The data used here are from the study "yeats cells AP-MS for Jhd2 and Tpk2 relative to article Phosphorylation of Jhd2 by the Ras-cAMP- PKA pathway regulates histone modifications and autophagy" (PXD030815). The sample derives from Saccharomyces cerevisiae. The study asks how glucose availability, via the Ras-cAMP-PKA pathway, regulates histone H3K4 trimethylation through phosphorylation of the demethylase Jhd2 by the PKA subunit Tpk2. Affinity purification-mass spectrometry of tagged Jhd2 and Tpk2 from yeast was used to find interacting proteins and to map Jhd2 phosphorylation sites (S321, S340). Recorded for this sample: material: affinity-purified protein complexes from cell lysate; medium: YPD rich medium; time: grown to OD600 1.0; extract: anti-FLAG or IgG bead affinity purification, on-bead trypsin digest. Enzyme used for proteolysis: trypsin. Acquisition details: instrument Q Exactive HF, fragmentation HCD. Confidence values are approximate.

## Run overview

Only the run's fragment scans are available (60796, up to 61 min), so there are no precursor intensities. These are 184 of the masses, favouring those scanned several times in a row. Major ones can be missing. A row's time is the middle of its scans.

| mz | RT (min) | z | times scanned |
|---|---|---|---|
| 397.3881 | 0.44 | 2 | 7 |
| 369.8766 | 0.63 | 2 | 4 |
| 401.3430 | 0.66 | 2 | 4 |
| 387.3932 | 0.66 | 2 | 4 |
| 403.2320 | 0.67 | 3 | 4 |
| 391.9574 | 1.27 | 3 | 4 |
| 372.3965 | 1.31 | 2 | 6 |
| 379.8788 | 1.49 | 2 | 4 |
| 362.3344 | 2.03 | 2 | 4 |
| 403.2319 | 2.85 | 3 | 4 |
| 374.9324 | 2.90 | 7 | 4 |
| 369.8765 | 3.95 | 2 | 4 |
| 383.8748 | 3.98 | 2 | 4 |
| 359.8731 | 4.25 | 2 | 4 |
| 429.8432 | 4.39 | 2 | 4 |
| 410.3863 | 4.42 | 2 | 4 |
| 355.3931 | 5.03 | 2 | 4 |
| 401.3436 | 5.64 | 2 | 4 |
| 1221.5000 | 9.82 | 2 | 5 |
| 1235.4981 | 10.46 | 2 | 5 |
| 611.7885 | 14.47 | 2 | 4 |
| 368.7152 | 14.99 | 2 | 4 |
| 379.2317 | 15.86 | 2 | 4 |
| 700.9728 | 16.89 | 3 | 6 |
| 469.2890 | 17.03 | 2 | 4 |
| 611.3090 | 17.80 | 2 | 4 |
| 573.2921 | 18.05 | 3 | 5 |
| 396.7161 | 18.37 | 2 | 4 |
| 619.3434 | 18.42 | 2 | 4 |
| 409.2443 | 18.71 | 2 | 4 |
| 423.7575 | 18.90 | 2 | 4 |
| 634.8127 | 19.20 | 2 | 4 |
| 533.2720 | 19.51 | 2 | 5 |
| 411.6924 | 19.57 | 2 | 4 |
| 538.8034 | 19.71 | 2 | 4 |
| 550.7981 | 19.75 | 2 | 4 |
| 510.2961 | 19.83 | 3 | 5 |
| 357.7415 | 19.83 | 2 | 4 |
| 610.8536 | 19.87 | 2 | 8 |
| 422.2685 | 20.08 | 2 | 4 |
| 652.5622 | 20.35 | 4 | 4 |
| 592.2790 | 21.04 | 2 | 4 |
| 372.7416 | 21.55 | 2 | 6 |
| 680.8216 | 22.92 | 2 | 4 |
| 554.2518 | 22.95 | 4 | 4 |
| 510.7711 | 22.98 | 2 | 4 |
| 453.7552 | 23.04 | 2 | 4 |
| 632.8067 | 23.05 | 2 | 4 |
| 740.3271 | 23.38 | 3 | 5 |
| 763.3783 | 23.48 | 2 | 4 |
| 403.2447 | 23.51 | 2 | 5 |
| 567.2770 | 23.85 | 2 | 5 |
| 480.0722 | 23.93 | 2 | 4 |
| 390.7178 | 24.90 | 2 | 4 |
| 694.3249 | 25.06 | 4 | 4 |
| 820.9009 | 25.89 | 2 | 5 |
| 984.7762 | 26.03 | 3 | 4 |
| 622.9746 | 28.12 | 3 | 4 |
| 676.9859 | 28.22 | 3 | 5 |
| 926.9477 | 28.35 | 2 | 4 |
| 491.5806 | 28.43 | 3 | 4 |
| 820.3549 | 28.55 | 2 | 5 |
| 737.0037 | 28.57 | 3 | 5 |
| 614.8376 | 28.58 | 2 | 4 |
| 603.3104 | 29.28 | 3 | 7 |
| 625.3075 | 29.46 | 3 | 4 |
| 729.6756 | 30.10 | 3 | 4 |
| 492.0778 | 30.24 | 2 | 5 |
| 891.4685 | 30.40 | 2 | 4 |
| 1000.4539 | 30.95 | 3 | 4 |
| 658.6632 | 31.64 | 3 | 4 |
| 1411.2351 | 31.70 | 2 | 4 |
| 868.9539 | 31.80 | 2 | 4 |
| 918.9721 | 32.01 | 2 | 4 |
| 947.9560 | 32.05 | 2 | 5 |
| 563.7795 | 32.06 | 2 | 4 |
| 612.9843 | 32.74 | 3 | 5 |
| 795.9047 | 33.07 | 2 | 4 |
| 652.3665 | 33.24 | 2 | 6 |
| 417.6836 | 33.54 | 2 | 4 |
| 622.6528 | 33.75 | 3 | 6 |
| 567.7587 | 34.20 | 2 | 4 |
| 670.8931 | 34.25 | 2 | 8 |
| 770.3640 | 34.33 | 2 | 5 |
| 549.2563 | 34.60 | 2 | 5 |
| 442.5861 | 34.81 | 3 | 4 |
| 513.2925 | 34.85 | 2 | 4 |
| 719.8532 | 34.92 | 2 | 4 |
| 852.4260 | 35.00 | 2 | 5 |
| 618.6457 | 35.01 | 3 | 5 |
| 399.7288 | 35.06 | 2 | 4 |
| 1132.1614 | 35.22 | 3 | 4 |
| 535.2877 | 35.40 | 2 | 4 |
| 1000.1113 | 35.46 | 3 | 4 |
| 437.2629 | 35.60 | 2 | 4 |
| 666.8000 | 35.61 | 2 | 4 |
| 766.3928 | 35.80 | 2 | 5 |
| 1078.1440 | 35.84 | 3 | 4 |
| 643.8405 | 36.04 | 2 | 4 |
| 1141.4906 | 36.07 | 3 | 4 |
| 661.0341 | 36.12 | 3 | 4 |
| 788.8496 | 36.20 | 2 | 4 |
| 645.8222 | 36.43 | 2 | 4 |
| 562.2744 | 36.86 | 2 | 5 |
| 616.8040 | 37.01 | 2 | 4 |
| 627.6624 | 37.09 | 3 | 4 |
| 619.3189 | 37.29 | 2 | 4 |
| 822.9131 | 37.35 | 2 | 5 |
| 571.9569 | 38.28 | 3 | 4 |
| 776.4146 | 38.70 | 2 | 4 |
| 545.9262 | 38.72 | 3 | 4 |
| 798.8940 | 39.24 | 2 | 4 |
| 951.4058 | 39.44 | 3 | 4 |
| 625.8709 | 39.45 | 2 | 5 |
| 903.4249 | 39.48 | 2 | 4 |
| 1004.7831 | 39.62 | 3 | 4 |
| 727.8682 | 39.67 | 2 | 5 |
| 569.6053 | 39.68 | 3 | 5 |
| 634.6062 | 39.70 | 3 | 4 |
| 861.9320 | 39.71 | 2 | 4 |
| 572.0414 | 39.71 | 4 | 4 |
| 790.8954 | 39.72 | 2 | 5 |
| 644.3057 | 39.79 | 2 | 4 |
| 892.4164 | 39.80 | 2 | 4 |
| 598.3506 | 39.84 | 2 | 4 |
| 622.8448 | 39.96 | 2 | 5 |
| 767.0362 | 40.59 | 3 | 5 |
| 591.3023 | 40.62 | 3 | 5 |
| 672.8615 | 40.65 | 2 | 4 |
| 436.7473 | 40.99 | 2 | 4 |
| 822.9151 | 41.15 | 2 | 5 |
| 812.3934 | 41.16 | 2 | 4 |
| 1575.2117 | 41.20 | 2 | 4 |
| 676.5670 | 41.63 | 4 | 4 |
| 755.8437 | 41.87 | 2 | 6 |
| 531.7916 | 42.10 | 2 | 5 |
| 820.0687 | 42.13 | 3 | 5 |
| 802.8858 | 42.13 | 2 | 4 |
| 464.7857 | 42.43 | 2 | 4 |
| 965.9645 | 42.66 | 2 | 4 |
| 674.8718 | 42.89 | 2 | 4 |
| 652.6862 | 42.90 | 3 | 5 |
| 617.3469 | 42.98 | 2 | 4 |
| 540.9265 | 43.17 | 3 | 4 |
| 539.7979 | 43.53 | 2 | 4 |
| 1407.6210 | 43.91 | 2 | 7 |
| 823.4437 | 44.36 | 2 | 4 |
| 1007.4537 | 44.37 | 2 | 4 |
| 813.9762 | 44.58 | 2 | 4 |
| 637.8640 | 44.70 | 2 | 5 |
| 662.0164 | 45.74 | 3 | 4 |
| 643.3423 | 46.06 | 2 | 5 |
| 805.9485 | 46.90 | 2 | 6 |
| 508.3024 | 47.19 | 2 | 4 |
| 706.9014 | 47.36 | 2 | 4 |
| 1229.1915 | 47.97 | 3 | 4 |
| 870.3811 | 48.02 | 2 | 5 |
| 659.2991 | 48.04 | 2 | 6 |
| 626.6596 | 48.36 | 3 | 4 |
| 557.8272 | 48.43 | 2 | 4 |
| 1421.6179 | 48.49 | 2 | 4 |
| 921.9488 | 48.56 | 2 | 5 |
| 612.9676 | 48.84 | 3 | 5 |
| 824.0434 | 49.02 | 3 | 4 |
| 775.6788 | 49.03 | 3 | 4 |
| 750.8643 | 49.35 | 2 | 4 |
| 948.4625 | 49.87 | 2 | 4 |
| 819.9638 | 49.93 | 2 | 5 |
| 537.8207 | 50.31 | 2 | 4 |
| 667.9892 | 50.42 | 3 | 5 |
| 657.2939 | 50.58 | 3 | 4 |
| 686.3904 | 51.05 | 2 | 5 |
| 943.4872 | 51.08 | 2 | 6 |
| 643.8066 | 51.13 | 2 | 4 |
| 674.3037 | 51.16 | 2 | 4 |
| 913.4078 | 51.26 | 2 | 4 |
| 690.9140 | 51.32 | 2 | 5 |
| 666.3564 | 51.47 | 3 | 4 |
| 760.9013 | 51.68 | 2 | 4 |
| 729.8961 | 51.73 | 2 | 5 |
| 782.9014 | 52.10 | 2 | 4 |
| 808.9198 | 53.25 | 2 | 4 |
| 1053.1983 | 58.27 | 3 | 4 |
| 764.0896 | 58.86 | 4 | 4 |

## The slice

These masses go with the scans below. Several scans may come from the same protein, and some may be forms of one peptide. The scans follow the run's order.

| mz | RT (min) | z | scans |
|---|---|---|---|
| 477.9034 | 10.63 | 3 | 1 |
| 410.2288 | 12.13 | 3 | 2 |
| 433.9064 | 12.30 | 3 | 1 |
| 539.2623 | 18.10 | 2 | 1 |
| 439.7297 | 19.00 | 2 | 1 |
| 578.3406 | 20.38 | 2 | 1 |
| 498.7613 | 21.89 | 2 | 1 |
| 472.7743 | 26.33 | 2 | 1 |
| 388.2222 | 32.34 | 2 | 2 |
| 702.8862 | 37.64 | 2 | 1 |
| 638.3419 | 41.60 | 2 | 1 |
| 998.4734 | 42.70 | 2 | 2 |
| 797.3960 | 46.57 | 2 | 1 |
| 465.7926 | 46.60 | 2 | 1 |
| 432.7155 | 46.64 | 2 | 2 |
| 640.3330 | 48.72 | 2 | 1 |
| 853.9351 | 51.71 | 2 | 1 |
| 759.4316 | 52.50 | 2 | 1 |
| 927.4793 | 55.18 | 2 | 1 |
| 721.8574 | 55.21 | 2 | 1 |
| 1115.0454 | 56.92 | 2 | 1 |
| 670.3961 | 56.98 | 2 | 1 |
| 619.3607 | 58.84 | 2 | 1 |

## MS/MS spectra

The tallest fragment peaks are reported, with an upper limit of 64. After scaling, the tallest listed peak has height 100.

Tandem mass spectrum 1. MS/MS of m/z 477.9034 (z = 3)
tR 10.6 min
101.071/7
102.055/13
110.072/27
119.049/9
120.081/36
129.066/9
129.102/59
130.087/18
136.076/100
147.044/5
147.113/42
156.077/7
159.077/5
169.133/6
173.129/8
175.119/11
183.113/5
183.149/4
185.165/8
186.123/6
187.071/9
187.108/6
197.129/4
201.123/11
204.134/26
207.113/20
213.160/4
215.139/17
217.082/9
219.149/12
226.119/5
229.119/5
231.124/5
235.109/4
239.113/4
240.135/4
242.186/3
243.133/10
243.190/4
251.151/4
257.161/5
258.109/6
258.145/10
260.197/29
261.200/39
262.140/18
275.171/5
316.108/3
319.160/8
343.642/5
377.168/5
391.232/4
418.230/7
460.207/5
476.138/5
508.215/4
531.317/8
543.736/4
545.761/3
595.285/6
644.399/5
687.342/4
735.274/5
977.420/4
Annotated peaks:
ion	m/z
y1+	147.113
y2+	275.171
y6+	735.274
y8+	977.420
y9++	545.761
y10++	595.285
b2+	243.133
y1-H2O+	129.102
y1-NH3+	130.087
y2-H2O+	257.161
y2-NH3+	258.145
a2+	215.139
imm Q	101.071
imm E	102.055
Top hit: LEVLNKDDDDQK 99%
Protein: Multifunctional protein URA2 (URA2, P07259)

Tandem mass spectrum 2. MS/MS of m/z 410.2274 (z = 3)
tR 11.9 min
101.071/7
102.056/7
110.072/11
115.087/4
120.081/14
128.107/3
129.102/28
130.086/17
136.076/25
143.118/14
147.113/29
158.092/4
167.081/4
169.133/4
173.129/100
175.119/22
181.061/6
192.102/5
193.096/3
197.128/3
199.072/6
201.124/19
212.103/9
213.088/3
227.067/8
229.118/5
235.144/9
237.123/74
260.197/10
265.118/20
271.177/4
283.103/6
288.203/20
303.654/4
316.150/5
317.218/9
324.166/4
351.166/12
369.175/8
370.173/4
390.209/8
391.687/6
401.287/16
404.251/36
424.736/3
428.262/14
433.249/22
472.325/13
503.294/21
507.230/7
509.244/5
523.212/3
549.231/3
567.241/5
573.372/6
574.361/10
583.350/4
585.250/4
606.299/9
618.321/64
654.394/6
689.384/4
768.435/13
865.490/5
Annotated peaks:
ion	m/z
y1+	147.113
y2+	260.197
y5+	583.350
y6+	654.394
y7+	768.435
y8+	865.490
y8++	433.249
b2+	265.118
y1-H2O+	129.102
y1-NH3+	130.086
y8-NH3++	424.736
a2+	237.123
int SHV	324.166
int PNAS	370.173
int PNASH	507.230
int PNASHV	606.299
imm H	110.072
imm Y	136.076
Top hit: TYVPNASHVIK 99%
Protein: Multifunctional protein URA2 (URA2, P07259)

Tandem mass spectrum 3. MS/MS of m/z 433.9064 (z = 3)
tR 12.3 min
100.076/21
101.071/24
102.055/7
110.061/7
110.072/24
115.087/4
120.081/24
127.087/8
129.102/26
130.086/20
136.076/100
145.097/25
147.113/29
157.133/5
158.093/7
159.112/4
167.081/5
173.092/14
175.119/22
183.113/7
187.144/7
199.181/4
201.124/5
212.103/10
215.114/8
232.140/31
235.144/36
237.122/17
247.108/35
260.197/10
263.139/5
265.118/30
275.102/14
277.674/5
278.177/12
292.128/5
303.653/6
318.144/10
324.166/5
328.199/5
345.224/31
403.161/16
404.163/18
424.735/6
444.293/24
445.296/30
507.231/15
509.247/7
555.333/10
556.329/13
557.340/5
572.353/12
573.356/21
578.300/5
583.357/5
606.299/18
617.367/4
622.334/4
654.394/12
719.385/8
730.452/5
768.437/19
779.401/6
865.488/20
Compared with scan 2, this peptide measures about 71.04 Da heavier. The peaks in common include that scan's y1+, y2+, y5+, y6+, y7+ and y8+.
Annotated peaks:
ion	m/z
y1+	147.113
y2+	260.197
y5+	583.357
y6+	654.394
y7+	768.437
y8+	865.488
b2+	173.092
y1-H2O+	129.102
y1-NH3+	130.086
y8-NH3++	424.735
b3-H2O+	318.144
a2+	145.097
int SHV	324.166
int PNASH	507.231
int PNASHV	606.299
imm H	110.072
imm Y	136.076
Top hit: ATYVPNASHVIK 99%
Protein: Multifunctional protein URA2 (URA2, P07259)

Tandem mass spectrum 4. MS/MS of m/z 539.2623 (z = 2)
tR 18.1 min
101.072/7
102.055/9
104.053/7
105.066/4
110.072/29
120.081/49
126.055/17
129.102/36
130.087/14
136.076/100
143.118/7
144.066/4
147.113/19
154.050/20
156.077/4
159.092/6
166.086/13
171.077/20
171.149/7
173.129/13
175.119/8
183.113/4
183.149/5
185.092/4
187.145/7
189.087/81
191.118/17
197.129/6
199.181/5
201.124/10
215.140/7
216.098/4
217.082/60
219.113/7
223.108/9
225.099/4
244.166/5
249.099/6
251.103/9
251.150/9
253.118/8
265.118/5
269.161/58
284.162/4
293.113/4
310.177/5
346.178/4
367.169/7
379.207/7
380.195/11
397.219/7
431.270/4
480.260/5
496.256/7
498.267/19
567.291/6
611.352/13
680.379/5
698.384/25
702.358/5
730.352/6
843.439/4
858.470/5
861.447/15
Annotated peaks:
ion	m/z
y2+	269.161
y3+	397.219
y4+	498.267
y5+	611.352
y6+	698.384
y7+	861.447
b2+	217.082
y2-H2O+	251.150
y3-H2O+	379.207
y3-NH3+	380.195
y4-H2O+	480.260
y6-H2O+	680.379
y7-H2O+	843.439
a2+	189.087
int SL-CO	173.129
int SL-H2O	183.113
int LT-CO	187.145
int LT-H2O	197.129
int SL	201.124
int LT	215.140
int YS-CO	223.108
int YS	251.103
int EY-CO	265.118
int EY	293.113
imm Q	101.072
imm E	102.055
imm H	110.072
imm Y	136.076
Top hit: SEYSLTQHL 99%
Protein: Multifunctional protein URA2 (URA2, P07259)

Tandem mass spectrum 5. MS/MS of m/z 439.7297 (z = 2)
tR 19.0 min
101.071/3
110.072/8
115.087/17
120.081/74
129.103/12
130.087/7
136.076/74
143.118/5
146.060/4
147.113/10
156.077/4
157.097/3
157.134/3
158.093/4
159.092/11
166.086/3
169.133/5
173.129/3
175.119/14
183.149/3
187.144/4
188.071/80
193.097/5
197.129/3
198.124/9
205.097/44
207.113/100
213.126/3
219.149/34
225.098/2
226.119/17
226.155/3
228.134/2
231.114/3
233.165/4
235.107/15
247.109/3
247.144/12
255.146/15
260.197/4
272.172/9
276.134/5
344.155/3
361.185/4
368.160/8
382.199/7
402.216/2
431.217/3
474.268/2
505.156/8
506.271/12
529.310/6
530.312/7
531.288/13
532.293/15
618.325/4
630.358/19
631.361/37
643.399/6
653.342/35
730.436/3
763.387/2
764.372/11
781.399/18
Annotated peaks:
ion	m/z
y1+	175.119
y2+	272.172
y4+	506.271
y5+	653.342
y6+	781.399
b2+	226.119
y1-NH3+	158.093
y2-NH3+	255.146
y3-NH3+	402.216
y6-H2O+	763.387
y6-NH3+	764.372
y6-H2O++	382.199
a2+	198.124
precursor-NH3++	431.217
imm Q	101.071
imm F	120.081
Top hit: PQFSFPR 98%
Protein: Multifunctional protein URA2 (URA2, P07259)

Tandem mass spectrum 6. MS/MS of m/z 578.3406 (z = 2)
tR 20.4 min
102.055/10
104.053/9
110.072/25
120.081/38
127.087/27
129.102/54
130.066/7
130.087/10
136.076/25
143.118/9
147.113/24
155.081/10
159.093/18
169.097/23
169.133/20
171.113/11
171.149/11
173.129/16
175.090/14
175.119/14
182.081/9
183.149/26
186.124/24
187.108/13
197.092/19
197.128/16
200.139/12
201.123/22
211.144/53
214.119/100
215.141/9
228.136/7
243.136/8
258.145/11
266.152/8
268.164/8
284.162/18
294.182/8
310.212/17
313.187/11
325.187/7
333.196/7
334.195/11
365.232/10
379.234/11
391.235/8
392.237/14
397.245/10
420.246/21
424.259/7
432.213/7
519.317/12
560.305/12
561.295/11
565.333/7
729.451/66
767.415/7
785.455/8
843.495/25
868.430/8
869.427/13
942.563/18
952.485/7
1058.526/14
Annotated peaks:
ion	m/z
y1+	147.113
y4+	420.246
y5+	519.317
y7+	729.451
y7++	365.232
y8+	843.495
y9+	942.563
b2+	214.119
b3+	313.187
y1-H2O+	129.102
y1-NH3+	130.087
b2-NH3+	197.092
a2+	186.124
int PLV	310.212
int NPL	325.187
int PLVS	397.245
int VNPL	424.259
Top hit: VNVNPLVSSVK 99%
Protein: Multifunctional protein URA2 (URA2, P07259)

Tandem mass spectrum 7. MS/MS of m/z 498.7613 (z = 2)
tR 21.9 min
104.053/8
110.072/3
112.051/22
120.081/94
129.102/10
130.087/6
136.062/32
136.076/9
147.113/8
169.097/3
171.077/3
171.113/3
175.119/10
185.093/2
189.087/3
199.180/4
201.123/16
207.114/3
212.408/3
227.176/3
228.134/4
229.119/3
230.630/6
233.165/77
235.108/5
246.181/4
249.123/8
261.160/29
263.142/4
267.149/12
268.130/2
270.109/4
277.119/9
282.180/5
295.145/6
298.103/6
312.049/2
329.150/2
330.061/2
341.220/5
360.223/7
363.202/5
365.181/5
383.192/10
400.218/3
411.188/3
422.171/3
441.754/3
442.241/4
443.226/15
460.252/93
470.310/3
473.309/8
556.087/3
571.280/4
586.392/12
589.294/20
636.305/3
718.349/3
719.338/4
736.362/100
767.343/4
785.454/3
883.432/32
Annotated peaks:
ion	m/z
y1+	175.119
y3+	363.202
y4+	460.252
y4++	230.630
y5+	589.294
y6+	736.362
y7+	883.432
b2+	261.160
y4-H2O+	442.241
y4-NH3+	443.226
y5-H2O+	571.280
y6-H2O+	718.349
y6-NH3+	719.338
a2+	233.165
int ST-H2O	171.077
int PS	185.093
int ST	189.087
int FE-CO	249.123
int FF-CO	267.149
int FE	277.119
int FF	295.145
imm F	120.081
Top hit: IFFEPSTR 99%
Protein: Multifunctional protein URA2 (URA2, P07259)

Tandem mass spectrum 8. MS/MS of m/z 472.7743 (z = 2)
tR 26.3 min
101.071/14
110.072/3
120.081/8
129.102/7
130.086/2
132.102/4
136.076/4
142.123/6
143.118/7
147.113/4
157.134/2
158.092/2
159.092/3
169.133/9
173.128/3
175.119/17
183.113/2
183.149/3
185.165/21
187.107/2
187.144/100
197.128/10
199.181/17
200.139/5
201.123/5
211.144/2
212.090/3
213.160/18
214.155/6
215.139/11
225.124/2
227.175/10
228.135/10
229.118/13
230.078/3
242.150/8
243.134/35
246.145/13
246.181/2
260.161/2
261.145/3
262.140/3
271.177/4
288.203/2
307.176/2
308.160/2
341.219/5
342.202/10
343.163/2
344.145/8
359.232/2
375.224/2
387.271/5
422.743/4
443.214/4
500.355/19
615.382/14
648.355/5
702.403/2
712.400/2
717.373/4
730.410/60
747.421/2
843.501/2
Annotated peaks:
ion	m/z
y1+	175.119
y2+	288.203
y3+	387.271
y4+	500.355
y5+	615.382
y6+	730.410
y7+	843.501
b2+	215.139
y1-NH3+	158.092
y2-NH3+	271.177
y6-H2O+	712.400
b2-H2O+	197.128
a2+	187.144
int IV-CO	185.165
int ID-CO	201.123
int IV	213.160
int ID	229.118
int IDD	344.145
int DDIV	443.214
Top hit: TIDDIVLR 99%
Protein: Multifunctional protein URA2 (URA2, P07259)

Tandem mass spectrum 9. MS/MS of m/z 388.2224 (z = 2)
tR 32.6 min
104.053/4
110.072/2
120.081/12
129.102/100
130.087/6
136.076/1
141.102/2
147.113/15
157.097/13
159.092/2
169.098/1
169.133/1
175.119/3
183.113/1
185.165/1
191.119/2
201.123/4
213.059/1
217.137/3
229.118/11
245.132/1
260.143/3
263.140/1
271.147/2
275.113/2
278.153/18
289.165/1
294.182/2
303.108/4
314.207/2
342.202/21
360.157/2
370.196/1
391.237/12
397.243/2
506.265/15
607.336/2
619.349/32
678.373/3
Annotated peaks:
ion	m/z
y1+	147.113
y2+	278.153
y3+	391.237
y4+	506.265
y5+	619.349
b2+	157.097
y1-NH3+	130.087
y2-H2O+	260.143
a2+	129.102
int LD-CO	201.123
int LM-CO	217.137
int LD	229.118
int LM	245.132
int LDL	342.202
int DLM	360.157
imm M	104.053
Top hit: GVLDLMK 99%
Protein: Multifunctional protein URA2 (URA2, P07259)

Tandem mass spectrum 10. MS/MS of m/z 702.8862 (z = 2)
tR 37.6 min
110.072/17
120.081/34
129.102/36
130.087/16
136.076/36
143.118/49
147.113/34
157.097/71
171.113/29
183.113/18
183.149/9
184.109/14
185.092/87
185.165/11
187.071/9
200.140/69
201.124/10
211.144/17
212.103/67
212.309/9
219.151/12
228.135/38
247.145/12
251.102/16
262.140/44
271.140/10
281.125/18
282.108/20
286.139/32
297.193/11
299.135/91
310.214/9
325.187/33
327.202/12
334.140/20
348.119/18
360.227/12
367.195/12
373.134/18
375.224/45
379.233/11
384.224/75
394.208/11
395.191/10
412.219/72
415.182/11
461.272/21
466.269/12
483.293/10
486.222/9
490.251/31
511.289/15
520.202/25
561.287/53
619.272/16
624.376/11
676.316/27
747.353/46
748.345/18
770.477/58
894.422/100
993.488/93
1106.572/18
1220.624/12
Annotated peaks:
ion	m/z
y1+	147.113
y3+	360.227
y4+	461.272
y7+	770.477
b2+	171.113
b3+	286.139
y1-H2O+	129.102
y1-NH3+	130.087
a2+	143.118
imm Y	136.076
Top hit: AVDYSVPLVTNVK 80%
Protein: Multifunctional protein URA2 (URA2, P07259), if the peptide is right

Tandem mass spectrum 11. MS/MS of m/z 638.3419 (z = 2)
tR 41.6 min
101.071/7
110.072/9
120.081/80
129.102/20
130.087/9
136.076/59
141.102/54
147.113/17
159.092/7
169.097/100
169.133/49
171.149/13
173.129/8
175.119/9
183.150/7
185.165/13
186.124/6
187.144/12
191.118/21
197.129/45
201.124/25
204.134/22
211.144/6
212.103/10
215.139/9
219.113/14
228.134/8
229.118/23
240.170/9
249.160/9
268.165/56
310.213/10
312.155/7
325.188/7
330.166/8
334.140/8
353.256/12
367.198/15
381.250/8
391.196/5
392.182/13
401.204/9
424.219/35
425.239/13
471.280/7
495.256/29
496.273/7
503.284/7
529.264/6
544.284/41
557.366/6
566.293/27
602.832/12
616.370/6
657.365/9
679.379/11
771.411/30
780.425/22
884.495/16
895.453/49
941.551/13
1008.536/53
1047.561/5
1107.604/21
Annotated peaks:
ion	m/z
y1+	175.119
y5+	544.284
y6+	657.365
y7+	771.411
y8+	884.495
y9+	1047.561
b2+	229.118
b3+	392.182
a2+	201.124
imm Y	136.076
Top hit: DLYINLPSANR 85%
Protein: Multifunctional protein URA2 (URA2, P07259)

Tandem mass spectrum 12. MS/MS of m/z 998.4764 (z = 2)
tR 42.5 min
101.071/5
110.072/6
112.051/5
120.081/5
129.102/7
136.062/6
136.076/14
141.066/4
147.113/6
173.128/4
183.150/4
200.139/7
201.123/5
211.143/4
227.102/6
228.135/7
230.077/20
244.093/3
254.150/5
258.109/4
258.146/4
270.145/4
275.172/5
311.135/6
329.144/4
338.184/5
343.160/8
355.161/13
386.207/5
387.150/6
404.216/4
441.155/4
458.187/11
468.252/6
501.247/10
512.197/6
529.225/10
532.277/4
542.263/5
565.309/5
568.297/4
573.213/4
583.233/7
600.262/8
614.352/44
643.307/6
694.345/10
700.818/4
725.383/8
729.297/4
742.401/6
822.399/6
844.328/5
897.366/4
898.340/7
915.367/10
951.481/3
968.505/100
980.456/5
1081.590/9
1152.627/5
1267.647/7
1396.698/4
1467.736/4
Annotated peaks:
ion	m/z
y1+	147.113
y2+	275.172
y3+	404.216
y5+	614.352
y6+	742.401
y8+	968.505
y9+	1081.590
y10+	1152.627
y11+	1267.647
y12+	1396.698
y13+	1467.736
b2+	230.077
b3+	343.160
b4+	458.187
b5+	529.225
b6+	600.262
b7+	729.297
b8+	844.328
b9+	915.367
y1-H2O+	129.102
y2-NH3+	258.146
y3-H2O+	386.207
y6-NH3+	725.383
y8-NH3+	951.481
y10-NH3++	568.297
b4-NH3+	441.155
b5-NH3+	512.197
b6-NH3+	583.233
b9-H2O+	897.366
b9-NH3+	898.340
int IP-CO	183.150
int NL-CO	200.139
int IP	211.143
int PE	227.102
int NL	228.135
int EQ	258.109
int PEQ	355.161
int DAAE	387.150
int PEQPLE	694.345
imm Q	101.071
Top hit: DNLDAAEDAIPEQPLEQK 99%
Protein: Multifunctional protein URA2 (URA2, P07259)

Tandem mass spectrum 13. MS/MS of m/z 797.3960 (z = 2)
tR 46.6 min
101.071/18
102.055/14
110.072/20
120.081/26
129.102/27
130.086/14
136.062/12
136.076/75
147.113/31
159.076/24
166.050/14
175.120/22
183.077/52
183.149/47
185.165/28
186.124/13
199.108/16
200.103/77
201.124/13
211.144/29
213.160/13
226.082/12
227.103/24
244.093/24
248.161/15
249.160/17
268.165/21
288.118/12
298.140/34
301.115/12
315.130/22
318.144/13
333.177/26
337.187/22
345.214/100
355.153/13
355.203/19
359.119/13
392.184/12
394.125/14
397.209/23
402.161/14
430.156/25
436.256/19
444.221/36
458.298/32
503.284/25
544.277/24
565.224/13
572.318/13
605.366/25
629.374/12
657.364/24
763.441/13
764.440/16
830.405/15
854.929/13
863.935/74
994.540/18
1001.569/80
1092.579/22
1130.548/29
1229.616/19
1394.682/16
Annotated peaks:
ion	m/z
y1+	147.113
y2+	248.161
y3+	345.214
y4+	458.298
y5+	605.366
y9+	1001.569
y12+	1394.682
b2+	200.103
b3+	315.130
b4+	430.156
y1-H2O+	129.102
y1-NH3+	130.086
b2-NH3+	183.077
a4+	402.161
int PEA	298.140
int QDD	359.119
int DDY	394.125
int PEAV	397.209
int PEAVF	544.277
int PEAVFL	657.364
imm Q	101.071
imm E	102.055
imm F	120.081
imm Y	136.076
Top hit: AQDDYPEAVFLPTK 99%
Protein: Multifunctional protein URA2 (URA2, P07259)

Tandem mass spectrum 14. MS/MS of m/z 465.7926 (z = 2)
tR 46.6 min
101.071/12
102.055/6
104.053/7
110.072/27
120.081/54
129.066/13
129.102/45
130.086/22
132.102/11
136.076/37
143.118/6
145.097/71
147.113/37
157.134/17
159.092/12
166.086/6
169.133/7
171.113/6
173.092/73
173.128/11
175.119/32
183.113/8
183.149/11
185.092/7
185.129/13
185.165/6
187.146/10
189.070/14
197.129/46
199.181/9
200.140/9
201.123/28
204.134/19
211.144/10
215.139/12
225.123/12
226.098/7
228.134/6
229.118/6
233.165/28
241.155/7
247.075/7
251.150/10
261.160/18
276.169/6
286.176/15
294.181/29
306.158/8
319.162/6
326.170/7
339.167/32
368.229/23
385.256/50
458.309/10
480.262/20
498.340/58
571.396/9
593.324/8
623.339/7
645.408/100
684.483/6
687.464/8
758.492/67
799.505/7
Annotated peaks:
ion	m/z
y1+	175.119
y3+	385.256
y4+	498.340
y5+	645.408
y6+	758.492
b2+	173.092
b3+	286.176
y3-NH3+	368.229
a2+	145.097
int AL-CO	157.134
int LP-CO	183.149
int AL	185.129
int LP	211.144
int LF-CO	233.165
int LF	261.160
imm F	120.081
Top hit: TALFLPLR 99%
Protein: Multifunctional protein URA2 (URA2, P07259)

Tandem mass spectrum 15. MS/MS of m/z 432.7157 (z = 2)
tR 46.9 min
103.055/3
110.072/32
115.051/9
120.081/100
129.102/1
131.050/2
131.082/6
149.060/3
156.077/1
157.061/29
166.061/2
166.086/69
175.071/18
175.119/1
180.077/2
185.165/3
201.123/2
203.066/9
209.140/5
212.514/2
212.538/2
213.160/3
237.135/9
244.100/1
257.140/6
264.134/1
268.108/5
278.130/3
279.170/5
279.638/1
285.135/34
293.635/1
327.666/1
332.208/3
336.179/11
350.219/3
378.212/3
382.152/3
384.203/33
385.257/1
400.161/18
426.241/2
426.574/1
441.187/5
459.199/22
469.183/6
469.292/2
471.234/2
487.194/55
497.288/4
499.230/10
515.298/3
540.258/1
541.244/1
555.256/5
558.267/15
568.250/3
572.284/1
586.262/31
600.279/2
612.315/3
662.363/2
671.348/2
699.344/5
Annotated peaks:
ion	m/z
y1+	166.086
y2+	279.170
y4+	515.298
y5+	662.363
b2+	203.066
b4+	487.194
b4++	244.100
b5+	586.262
b5++	293.635
b6+	699.344
y4-H2O+	497.288
b4-H2O+	469.183
b5-H2O+	568.250
a2+	175.071
a4+	459.199
a5+	558.267
a6+	671.348
int VL-CO	185.165
int HV-CO	209.140
int VL	213.160
int HV	237.135
int FH-CO	257.140
int FH	285.135
int HVL	350.219
int FHV	384.203
int DFH	400.161
int DFHV	499.230
imm H	110.072
imm F	120.081
Top hit: SDFHVLF 90%
Protein: Multifunctional protein URA2 (URA2, P07259)

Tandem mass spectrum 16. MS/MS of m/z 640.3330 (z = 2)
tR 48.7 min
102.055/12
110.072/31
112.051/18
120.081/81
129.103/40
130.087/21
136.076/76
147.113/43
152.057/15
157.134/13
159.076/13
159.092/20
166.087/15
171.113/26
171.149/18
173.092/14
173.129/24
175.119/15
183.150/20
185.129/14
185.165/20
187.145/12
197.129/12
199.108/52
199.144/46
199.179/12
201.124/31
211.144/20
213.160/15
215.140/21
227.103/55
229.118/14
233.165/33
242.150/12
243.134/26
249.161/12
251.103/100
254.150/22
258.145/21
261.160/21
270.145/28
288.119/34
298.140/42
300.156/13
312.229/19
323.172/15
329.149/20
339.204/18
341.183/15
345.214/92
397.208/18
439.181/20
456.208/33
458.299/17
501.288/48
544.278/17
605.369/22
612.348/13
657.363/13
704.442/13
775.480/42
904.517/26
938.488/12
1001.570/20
Against scan 13, the neutral mass is about 314.13 Da lighter. Recurring here: that scan's y1+, y3+, y4+, y5+ and y9+.
Annotated peaks:
ion	m/z
y1+	147.113
y3+	345.214
y4+	458.299
y5+	605.369
y6+	704.442
y7+	775.480
y8+	904.517
y9+	1001.570
y9++	501.288
y1-H2O+	129.103
y1-NH3+	130.087
a2+	251.103
int PEA	298.140
int EAV	300.156
int PEAV	397.208
int PEAVF	544.278
int PEAVFL	657.363
imm E	102.055
imm F	120.081
imm Y	136.076
Top hit: DYPEAVFLPTK 99%
Protein: Multifunctional protein URA2 (URA2, P07259)

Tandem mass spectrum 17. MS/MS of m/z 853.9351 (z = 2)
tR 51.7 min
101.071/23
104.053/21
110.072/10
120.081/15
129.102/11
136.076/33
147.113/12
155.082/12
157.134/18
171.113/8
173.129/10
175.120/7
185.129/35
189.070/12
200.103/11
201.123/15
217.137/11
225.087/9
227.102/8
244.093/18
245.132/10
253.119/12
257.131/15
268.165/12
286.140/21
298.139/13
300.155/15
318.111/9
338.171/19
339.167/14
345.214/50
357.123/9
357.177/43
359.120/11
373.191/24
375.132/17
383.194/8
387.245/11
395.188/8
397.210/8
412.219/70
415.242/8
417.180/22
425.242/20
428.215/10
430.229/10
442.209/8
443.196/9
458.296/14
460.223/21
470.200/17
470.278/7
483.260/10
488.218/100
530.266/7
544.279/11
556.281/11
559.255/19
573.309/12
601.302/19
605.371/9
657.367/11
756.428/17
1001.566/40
Compared with scan 13, this peptide measures about 113.08 Da heavier. The peaks in common include that scan's y1+, y3+, y4+, y5+ and y9+. Moved by the same mass: scan 13's b3+ to 428.215 (b4+ here).
Annotated peaks:
ion	m/z
y1+	147.113
y3+	345.214
y4+	458.296
y5+	605.371
y9+	1001.566
b2+	185.129
b4+	428.215
y1-H2O+	129.102
a2+	157.134
int PEA	298.139
int EAV	300.155
int QDD	359.120
int PEAV	397.210
int PEAVF	544.279
imm Q	101.071
imm F	120.081
imm Y	136.076
Top hit: IAQDDYPEAVFLPTK 99%
Protein: Multifunctional protein URA2 (URA2, P07259)

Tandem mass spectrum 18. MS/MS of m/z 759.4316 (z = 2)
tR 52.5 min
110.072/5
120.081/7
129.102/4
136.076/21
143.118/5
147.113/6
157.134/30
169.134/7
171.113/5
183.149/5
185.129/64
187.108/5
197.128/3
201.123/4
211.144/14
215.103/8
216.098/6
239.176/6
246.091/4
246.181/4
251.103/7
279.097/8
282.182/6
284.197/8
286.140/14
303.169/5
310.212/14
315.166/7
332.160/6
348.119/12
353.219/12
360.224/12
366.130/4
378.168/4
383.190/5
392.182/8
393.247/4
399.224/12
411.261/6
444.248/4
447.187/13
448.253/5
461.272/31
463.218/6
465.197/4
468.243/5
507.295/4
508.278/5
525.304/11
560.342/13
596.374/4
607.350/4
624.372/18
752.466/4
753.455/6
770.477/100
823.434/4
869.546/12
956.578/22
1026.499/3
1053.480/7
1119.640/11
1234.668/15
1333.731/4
Annotated peaks:
ion	m/z
y1+	147.113
y2+	246.181
y3+	360.224
y4+	461.272
y5+	560.342
y7+	770.477
y8+	869.546
y9+	956.578
y10+	1119.640
y11+	1234.668
y12+	1333.731
b2+	185.129
b3+	284.197
b4+	399.224
y1-H2O+	129.102
y4-NH3+	444.248
y7-H2O+	752.466
y7-NH3+	753.455
a2+	157.134
int AV-CO	143.118
int VP-CO	169.134
int AV	171.113
int PL-CO	183.149
int SV	187.108
int VP	197.128
int VT	201.123
int PL	211.144
int VD	215.103
int TN	216.098
int YS	251.103
int DY	279.097
int AVD	286.140
int VPL	310.212
int VTN	315.166
int DYS-H2O	348.119
int DYS	366.130
int VDY	378.168
int PLVT	411.261
int VDYS	465.197
int PLVTN	525.304
int PLVTNV	624.372
imm Y	136.076
Top hit: LAVDYSVPLVTNVK 99%
Protein: Multifunctional protein URA2 (URA2, P07259)

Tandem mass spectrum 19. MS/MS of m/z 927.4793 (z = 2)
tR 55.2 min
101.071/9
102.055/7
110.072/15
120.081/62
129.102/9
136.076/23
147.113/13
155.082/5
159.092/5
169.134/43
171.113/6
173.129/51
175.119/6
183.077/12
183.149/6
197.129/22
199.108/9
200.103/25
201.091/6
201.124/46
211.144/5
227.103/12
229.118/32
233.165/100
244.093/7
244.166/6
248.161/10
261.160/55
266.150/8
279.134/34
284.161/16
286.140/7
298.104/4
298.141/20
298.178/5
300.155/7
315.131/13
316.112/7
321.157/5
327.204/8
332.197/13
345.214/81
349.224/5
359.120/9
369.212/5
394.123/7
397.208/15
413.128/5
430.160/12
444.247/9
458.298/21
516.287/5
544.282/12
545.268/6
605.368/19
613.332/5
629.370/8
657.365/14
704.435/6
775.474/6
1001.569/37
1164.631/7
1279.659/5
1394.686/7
Against scan 17, the neutral mass is about 147.09 Da heavier. Shared peaks include scan 17's y1+, y3+, y4+, y5+ and y9+.
Annotated peaks:
ion	m/z
y1+	147.113
y2+	248.161
y3+	345.214
y4+	458.298
y5+	605.368
y6+	704.435
y7+	775.474
y9+	1001.569
y10+	1164.631
y11+	1279.659
y12+	1394.686
b2+	261.160
b3+	332.197
y1-H2O+	129.102
y3-H2O+	327.204
y8-NH3++	444.247
a2+	233.165
int AV	171.113
int LP-CO	183.149
int PT	199.108
int AQ	200.103
int LP	211.144
int PE	227.103
int QD	244.093
int PEA	298.141
int EAV	300.155
int AQD	315.131
int QDD	359.120
int DDY	394.123
int PEAV	397.208
int AQDD	430.160
int PEAVFL	657.365
imm Q	101.071
imm E	102.055
imm F	120.081
imm Y	136.076
Top hit: FIAQDDYPEAVFLPTK 90%
Protein: Multifunctional protein URA2 (URA2, P07259)

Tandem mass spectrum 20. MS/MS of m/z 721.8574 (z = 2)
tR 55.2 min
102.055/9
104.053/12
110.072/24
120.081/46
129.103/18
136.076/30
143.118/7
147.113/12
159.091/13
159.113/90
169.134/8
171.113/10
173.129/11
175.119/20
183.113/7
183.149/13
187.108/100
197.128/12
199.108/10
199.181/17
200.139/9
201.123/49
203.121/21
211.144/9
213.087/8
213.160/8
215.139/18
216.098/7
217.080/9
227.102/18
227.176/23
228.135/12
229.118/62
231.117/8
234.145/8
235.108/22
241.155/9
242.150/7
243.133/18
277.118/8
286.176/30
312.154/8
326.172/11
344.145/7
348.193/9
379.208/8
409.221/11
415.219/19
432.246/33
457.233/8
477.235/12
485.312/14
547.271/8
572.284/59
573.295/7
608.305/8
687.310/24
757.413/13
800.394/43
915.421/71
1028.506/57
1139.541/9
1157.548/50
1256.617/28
Annotated peaks:
ion	m/z
y1+	175.119
y3+	409.221
y4+	572.284
y5+	687.310
y6+	800.394
y7+	915.421
y8+	1028.506
y9+	1157.548
y10+	1256.617
b2+	187.108
b3+	286.176
b4+	415.219
y9-H2O+	1139.541
a2+	159.113
int VE-CO	201.123
int EI-CO	215.139
int VE	229.118
int SF	235.108
int EI	243.133
int DLD	344.145
int VEID	457.233
imm E	102.055
imm F	120.081
imm Y	136.076
Top hit: SVVEIDLDYSFR 90%
Protein: Multifunctional protein URA2 (URA2, P07259)

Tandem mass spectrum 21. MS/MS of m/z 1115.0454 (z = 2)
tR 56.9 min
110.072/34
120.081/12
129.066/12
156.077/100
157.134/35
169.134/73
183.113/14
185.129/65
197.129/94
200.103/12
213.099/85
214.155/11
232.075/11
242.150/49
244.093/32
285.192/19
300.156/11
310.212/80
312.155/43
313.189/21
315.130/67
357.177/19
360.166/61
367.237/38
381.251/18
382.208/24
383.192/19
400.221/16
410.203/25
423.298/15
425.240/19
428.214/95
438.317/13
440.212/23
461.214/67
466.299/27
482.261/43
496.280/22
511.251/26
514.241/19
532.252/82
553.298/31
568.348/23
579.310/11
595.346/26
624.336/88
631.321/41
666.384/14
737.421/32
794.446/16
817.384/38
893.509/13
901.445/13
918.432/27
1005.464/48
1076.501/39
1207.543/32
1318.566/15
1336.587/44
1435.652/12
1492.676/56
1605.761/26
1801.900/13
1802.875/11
Annotated peaks:
ion	m/z
y1+	156.077
y2+	213.099
y3+	360.166
y4+	461.214
y5+	532.252
y6+	631.321
y8+	817.384
y9+	918.432
y10+	1005.464
y11+	1076.501
y12+	1207.543
y13+	1336.587
y14+	1435.652
y15+	1492.676
y16+	1605.761
y18++	901.445
b2+	185.129
b3+	242.150
b4+	313.189
b5+	428.214
b7+	624.336
b8+	737.421
b9+	794.446
b10+	893.509
y5-H2O+	514.241
y13-H2O+	1318.566
b5-H2O+	410.203
a2+	157.134
a3+	214.155
a4+	285.192
a5+	400.221
int AG	129.066
int PV-CO	169.134
int PV	197.129
int AGA	200.103
int GAD	244.093
int EVA	300.156
int PVL	310.212
int DPV	312.155
int AGAD	315.130
int GEVA	357.177
int PVLG	367.237
int ADPV	383.192
int DPVL	425.240
int PVLGV	466.299
int PVLGVE	595.346
imm H	110.072
imm F	120.081
Top hit: LAGADPVLGVEMASTGEVATFGH 99%
Protein: Multifunctional protein URA2 (URA2, P07259)

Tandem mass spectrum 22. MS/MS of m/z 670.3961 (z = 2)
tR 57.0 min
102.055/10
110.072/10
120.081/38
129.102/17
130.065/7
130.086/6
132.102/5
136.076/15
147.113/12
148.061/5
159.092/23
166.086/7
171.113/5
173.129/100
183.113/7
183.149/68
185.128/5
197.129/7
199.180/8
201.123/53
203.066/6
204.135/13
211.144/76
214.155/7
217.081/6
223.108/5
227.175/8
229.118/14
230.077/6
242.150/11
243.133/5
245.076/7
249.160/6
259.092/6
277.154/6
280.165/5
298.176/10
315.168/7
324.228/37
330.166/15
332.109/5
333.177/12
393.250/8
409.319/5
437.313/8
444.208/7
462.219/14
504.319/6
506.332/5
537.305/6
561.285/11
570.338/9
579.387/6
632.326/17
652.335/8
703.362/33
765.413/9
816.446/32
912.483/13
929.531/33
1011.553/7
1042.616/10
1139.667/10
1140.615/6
Annotated peaks:
ion	m/z
y1+	147.113
y2+	204.135
y3+	333.177
y4+	462.219
y5+	561.285
y6+	632.326
y7+	703.362
y8+	816.446
y9+	929.531
y10+	1042.616
y11+	1139.667
y11++	570.338
b2+	201.123
b3+	298.176
y1-H2O+	129.102
y1-NH3+	130.086
y3-H2O+	315.168
y4-H2O+	444.208
b2-H2O+	183.113
b3-H2O+	280.165
b4-H2O+	393.250
b5-H2O+	506.332
a2+	173.129
int AV	171.113
int LP-CO	183.149
int LA	185.128
int LL-CO	199.180
int LP	211.144
int LL	227.175
int VE	229.118
int AAV	242.150
int EE	259.092
int LPL	324.228
int LPLL	437.313
int PLLLAA	579.387
imm E	102.055
Top hit: SLPLLLAAVEEGK 99%
Protein: Multifunctional protein URA2 (URA2, P07259)

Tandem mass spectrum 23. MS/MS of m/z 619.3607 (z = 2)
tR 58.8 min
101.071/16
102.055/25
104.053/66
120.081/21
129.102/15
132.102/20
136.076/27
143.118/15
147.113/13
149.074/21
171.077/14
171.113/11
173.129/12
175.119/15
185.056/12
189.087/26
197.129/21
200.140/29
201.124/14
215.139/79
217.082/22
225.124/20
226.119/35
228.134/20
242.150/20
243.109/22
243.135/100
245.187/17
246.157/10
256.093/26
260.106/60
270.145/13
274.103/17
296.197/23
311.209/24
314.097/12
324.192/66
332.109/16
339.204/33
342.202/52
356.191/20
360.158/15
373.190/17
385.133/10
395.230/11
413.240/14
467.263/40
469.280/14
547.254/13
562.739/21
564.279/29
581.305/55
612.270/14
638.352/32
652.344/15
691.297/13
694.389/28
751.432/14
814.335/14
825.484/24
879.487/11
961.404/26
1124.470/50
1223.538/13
Annotated peaks:
ion	m/z
y1+	132.102
y2+	245.187
y8+	825.484
b2+	243.135
b3+	342.202
b4+	413.240
b7+	638.352
b8+	751.432
b9+	879.487
y4-H2O+	469.280
b2-H2O+	225.124
b3-H2O+	324.192
b4-H2O+	395.230
a1+	102.055
a2+	215.139
int APG	226.119
int GAI	242.150
int PGAI	339.204
int IQN	356.191
int PGAIQ	467.263
int PGAIQN	581.305
imm Q	101.071
Top hit: ELVAPGAIQNLI 99%
Protein: Multifunctional protein URA2 (URA2, P07259)

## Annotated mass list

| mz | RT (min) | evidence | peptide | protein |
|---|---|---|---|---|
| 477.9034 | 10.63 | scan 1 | LEVLNKDDDDQK | URA2 |
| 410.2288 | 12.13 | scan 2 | TYVPNASHVIK | URA2 |
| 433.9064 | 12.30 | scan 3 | ATYVPNASHVIK | URA2 |
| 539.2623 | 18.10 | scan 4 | SEYSLTQHL | URA2 |
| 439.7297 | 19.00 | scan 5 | PQFSFPR | URA2 |
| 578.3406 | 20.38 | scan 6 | VNVNPLVSSVK | URA2 |
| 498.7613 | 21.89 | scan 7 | IFFEPSTR | URA2 |
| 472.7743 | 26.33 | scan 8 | TIDDIVLR | URA2 |
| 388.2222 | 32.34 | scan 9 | GVLDLMK | URA2 |
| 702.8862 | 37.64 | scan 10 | AVDYSVPLVTNVK (uncertain) | URA2, if the peptide is right |
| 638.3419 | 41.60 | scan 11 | DLYINLPSANR | URA2 |
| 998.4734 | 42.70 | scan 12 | DNLDAAEDAIPEQPLEQK | URA2 |
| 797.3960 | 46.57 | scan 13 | AQDDYPEAVFLPTK | URA2 |
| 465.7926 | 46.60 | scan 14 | TALFLPLR | URA2 |
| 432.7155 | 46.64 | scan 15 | SDFHVLF | URA2 |
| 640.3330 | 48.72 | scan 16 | DYPEAVFLPTK | URA2 |
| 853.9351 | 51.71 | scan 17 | IAQDDYPEAVFLPTK | URA2 |
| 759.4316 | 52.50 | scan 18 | LAVDYSVPLVTNVK | URA2 |
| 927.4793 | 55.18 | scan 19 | FIAQDDYPEAVFLPTK | URA2 |
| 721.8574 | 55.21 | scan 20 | SVVEIDLDYSFR | URA2 |
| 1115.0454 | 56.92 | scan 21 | LAGADPVLGVEMASTGEVATFGH | URA2 |
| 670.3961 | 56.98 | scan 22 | SLPLLLAAVEEGK | URA2 |
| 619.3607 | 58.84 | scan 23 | ELVAPGAIQNLI | URA2 |

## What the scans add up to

- Scans 1, 2, 3, 4, 5, 6, 7, 8, 9, 11, 12, 13, 14, 15, 16, 17, 18, 19, 20, 21, 22 and 23: 22 peptides of Multifunctional protein URA2 (URA2, P07259). These scans cover residues 1312-1341, 1410-1430, 1436-1446, 1463-1476, 1514-1525, 1600-1607, 1686-1701, 1743-1755, 1757-1764, 1780-1791, 1865-1882, 1891-1902, 1922-1928, 1942-1948, 1955-1962 and 1979-1989 of its 2214 residues. Scan 10 may belong here too.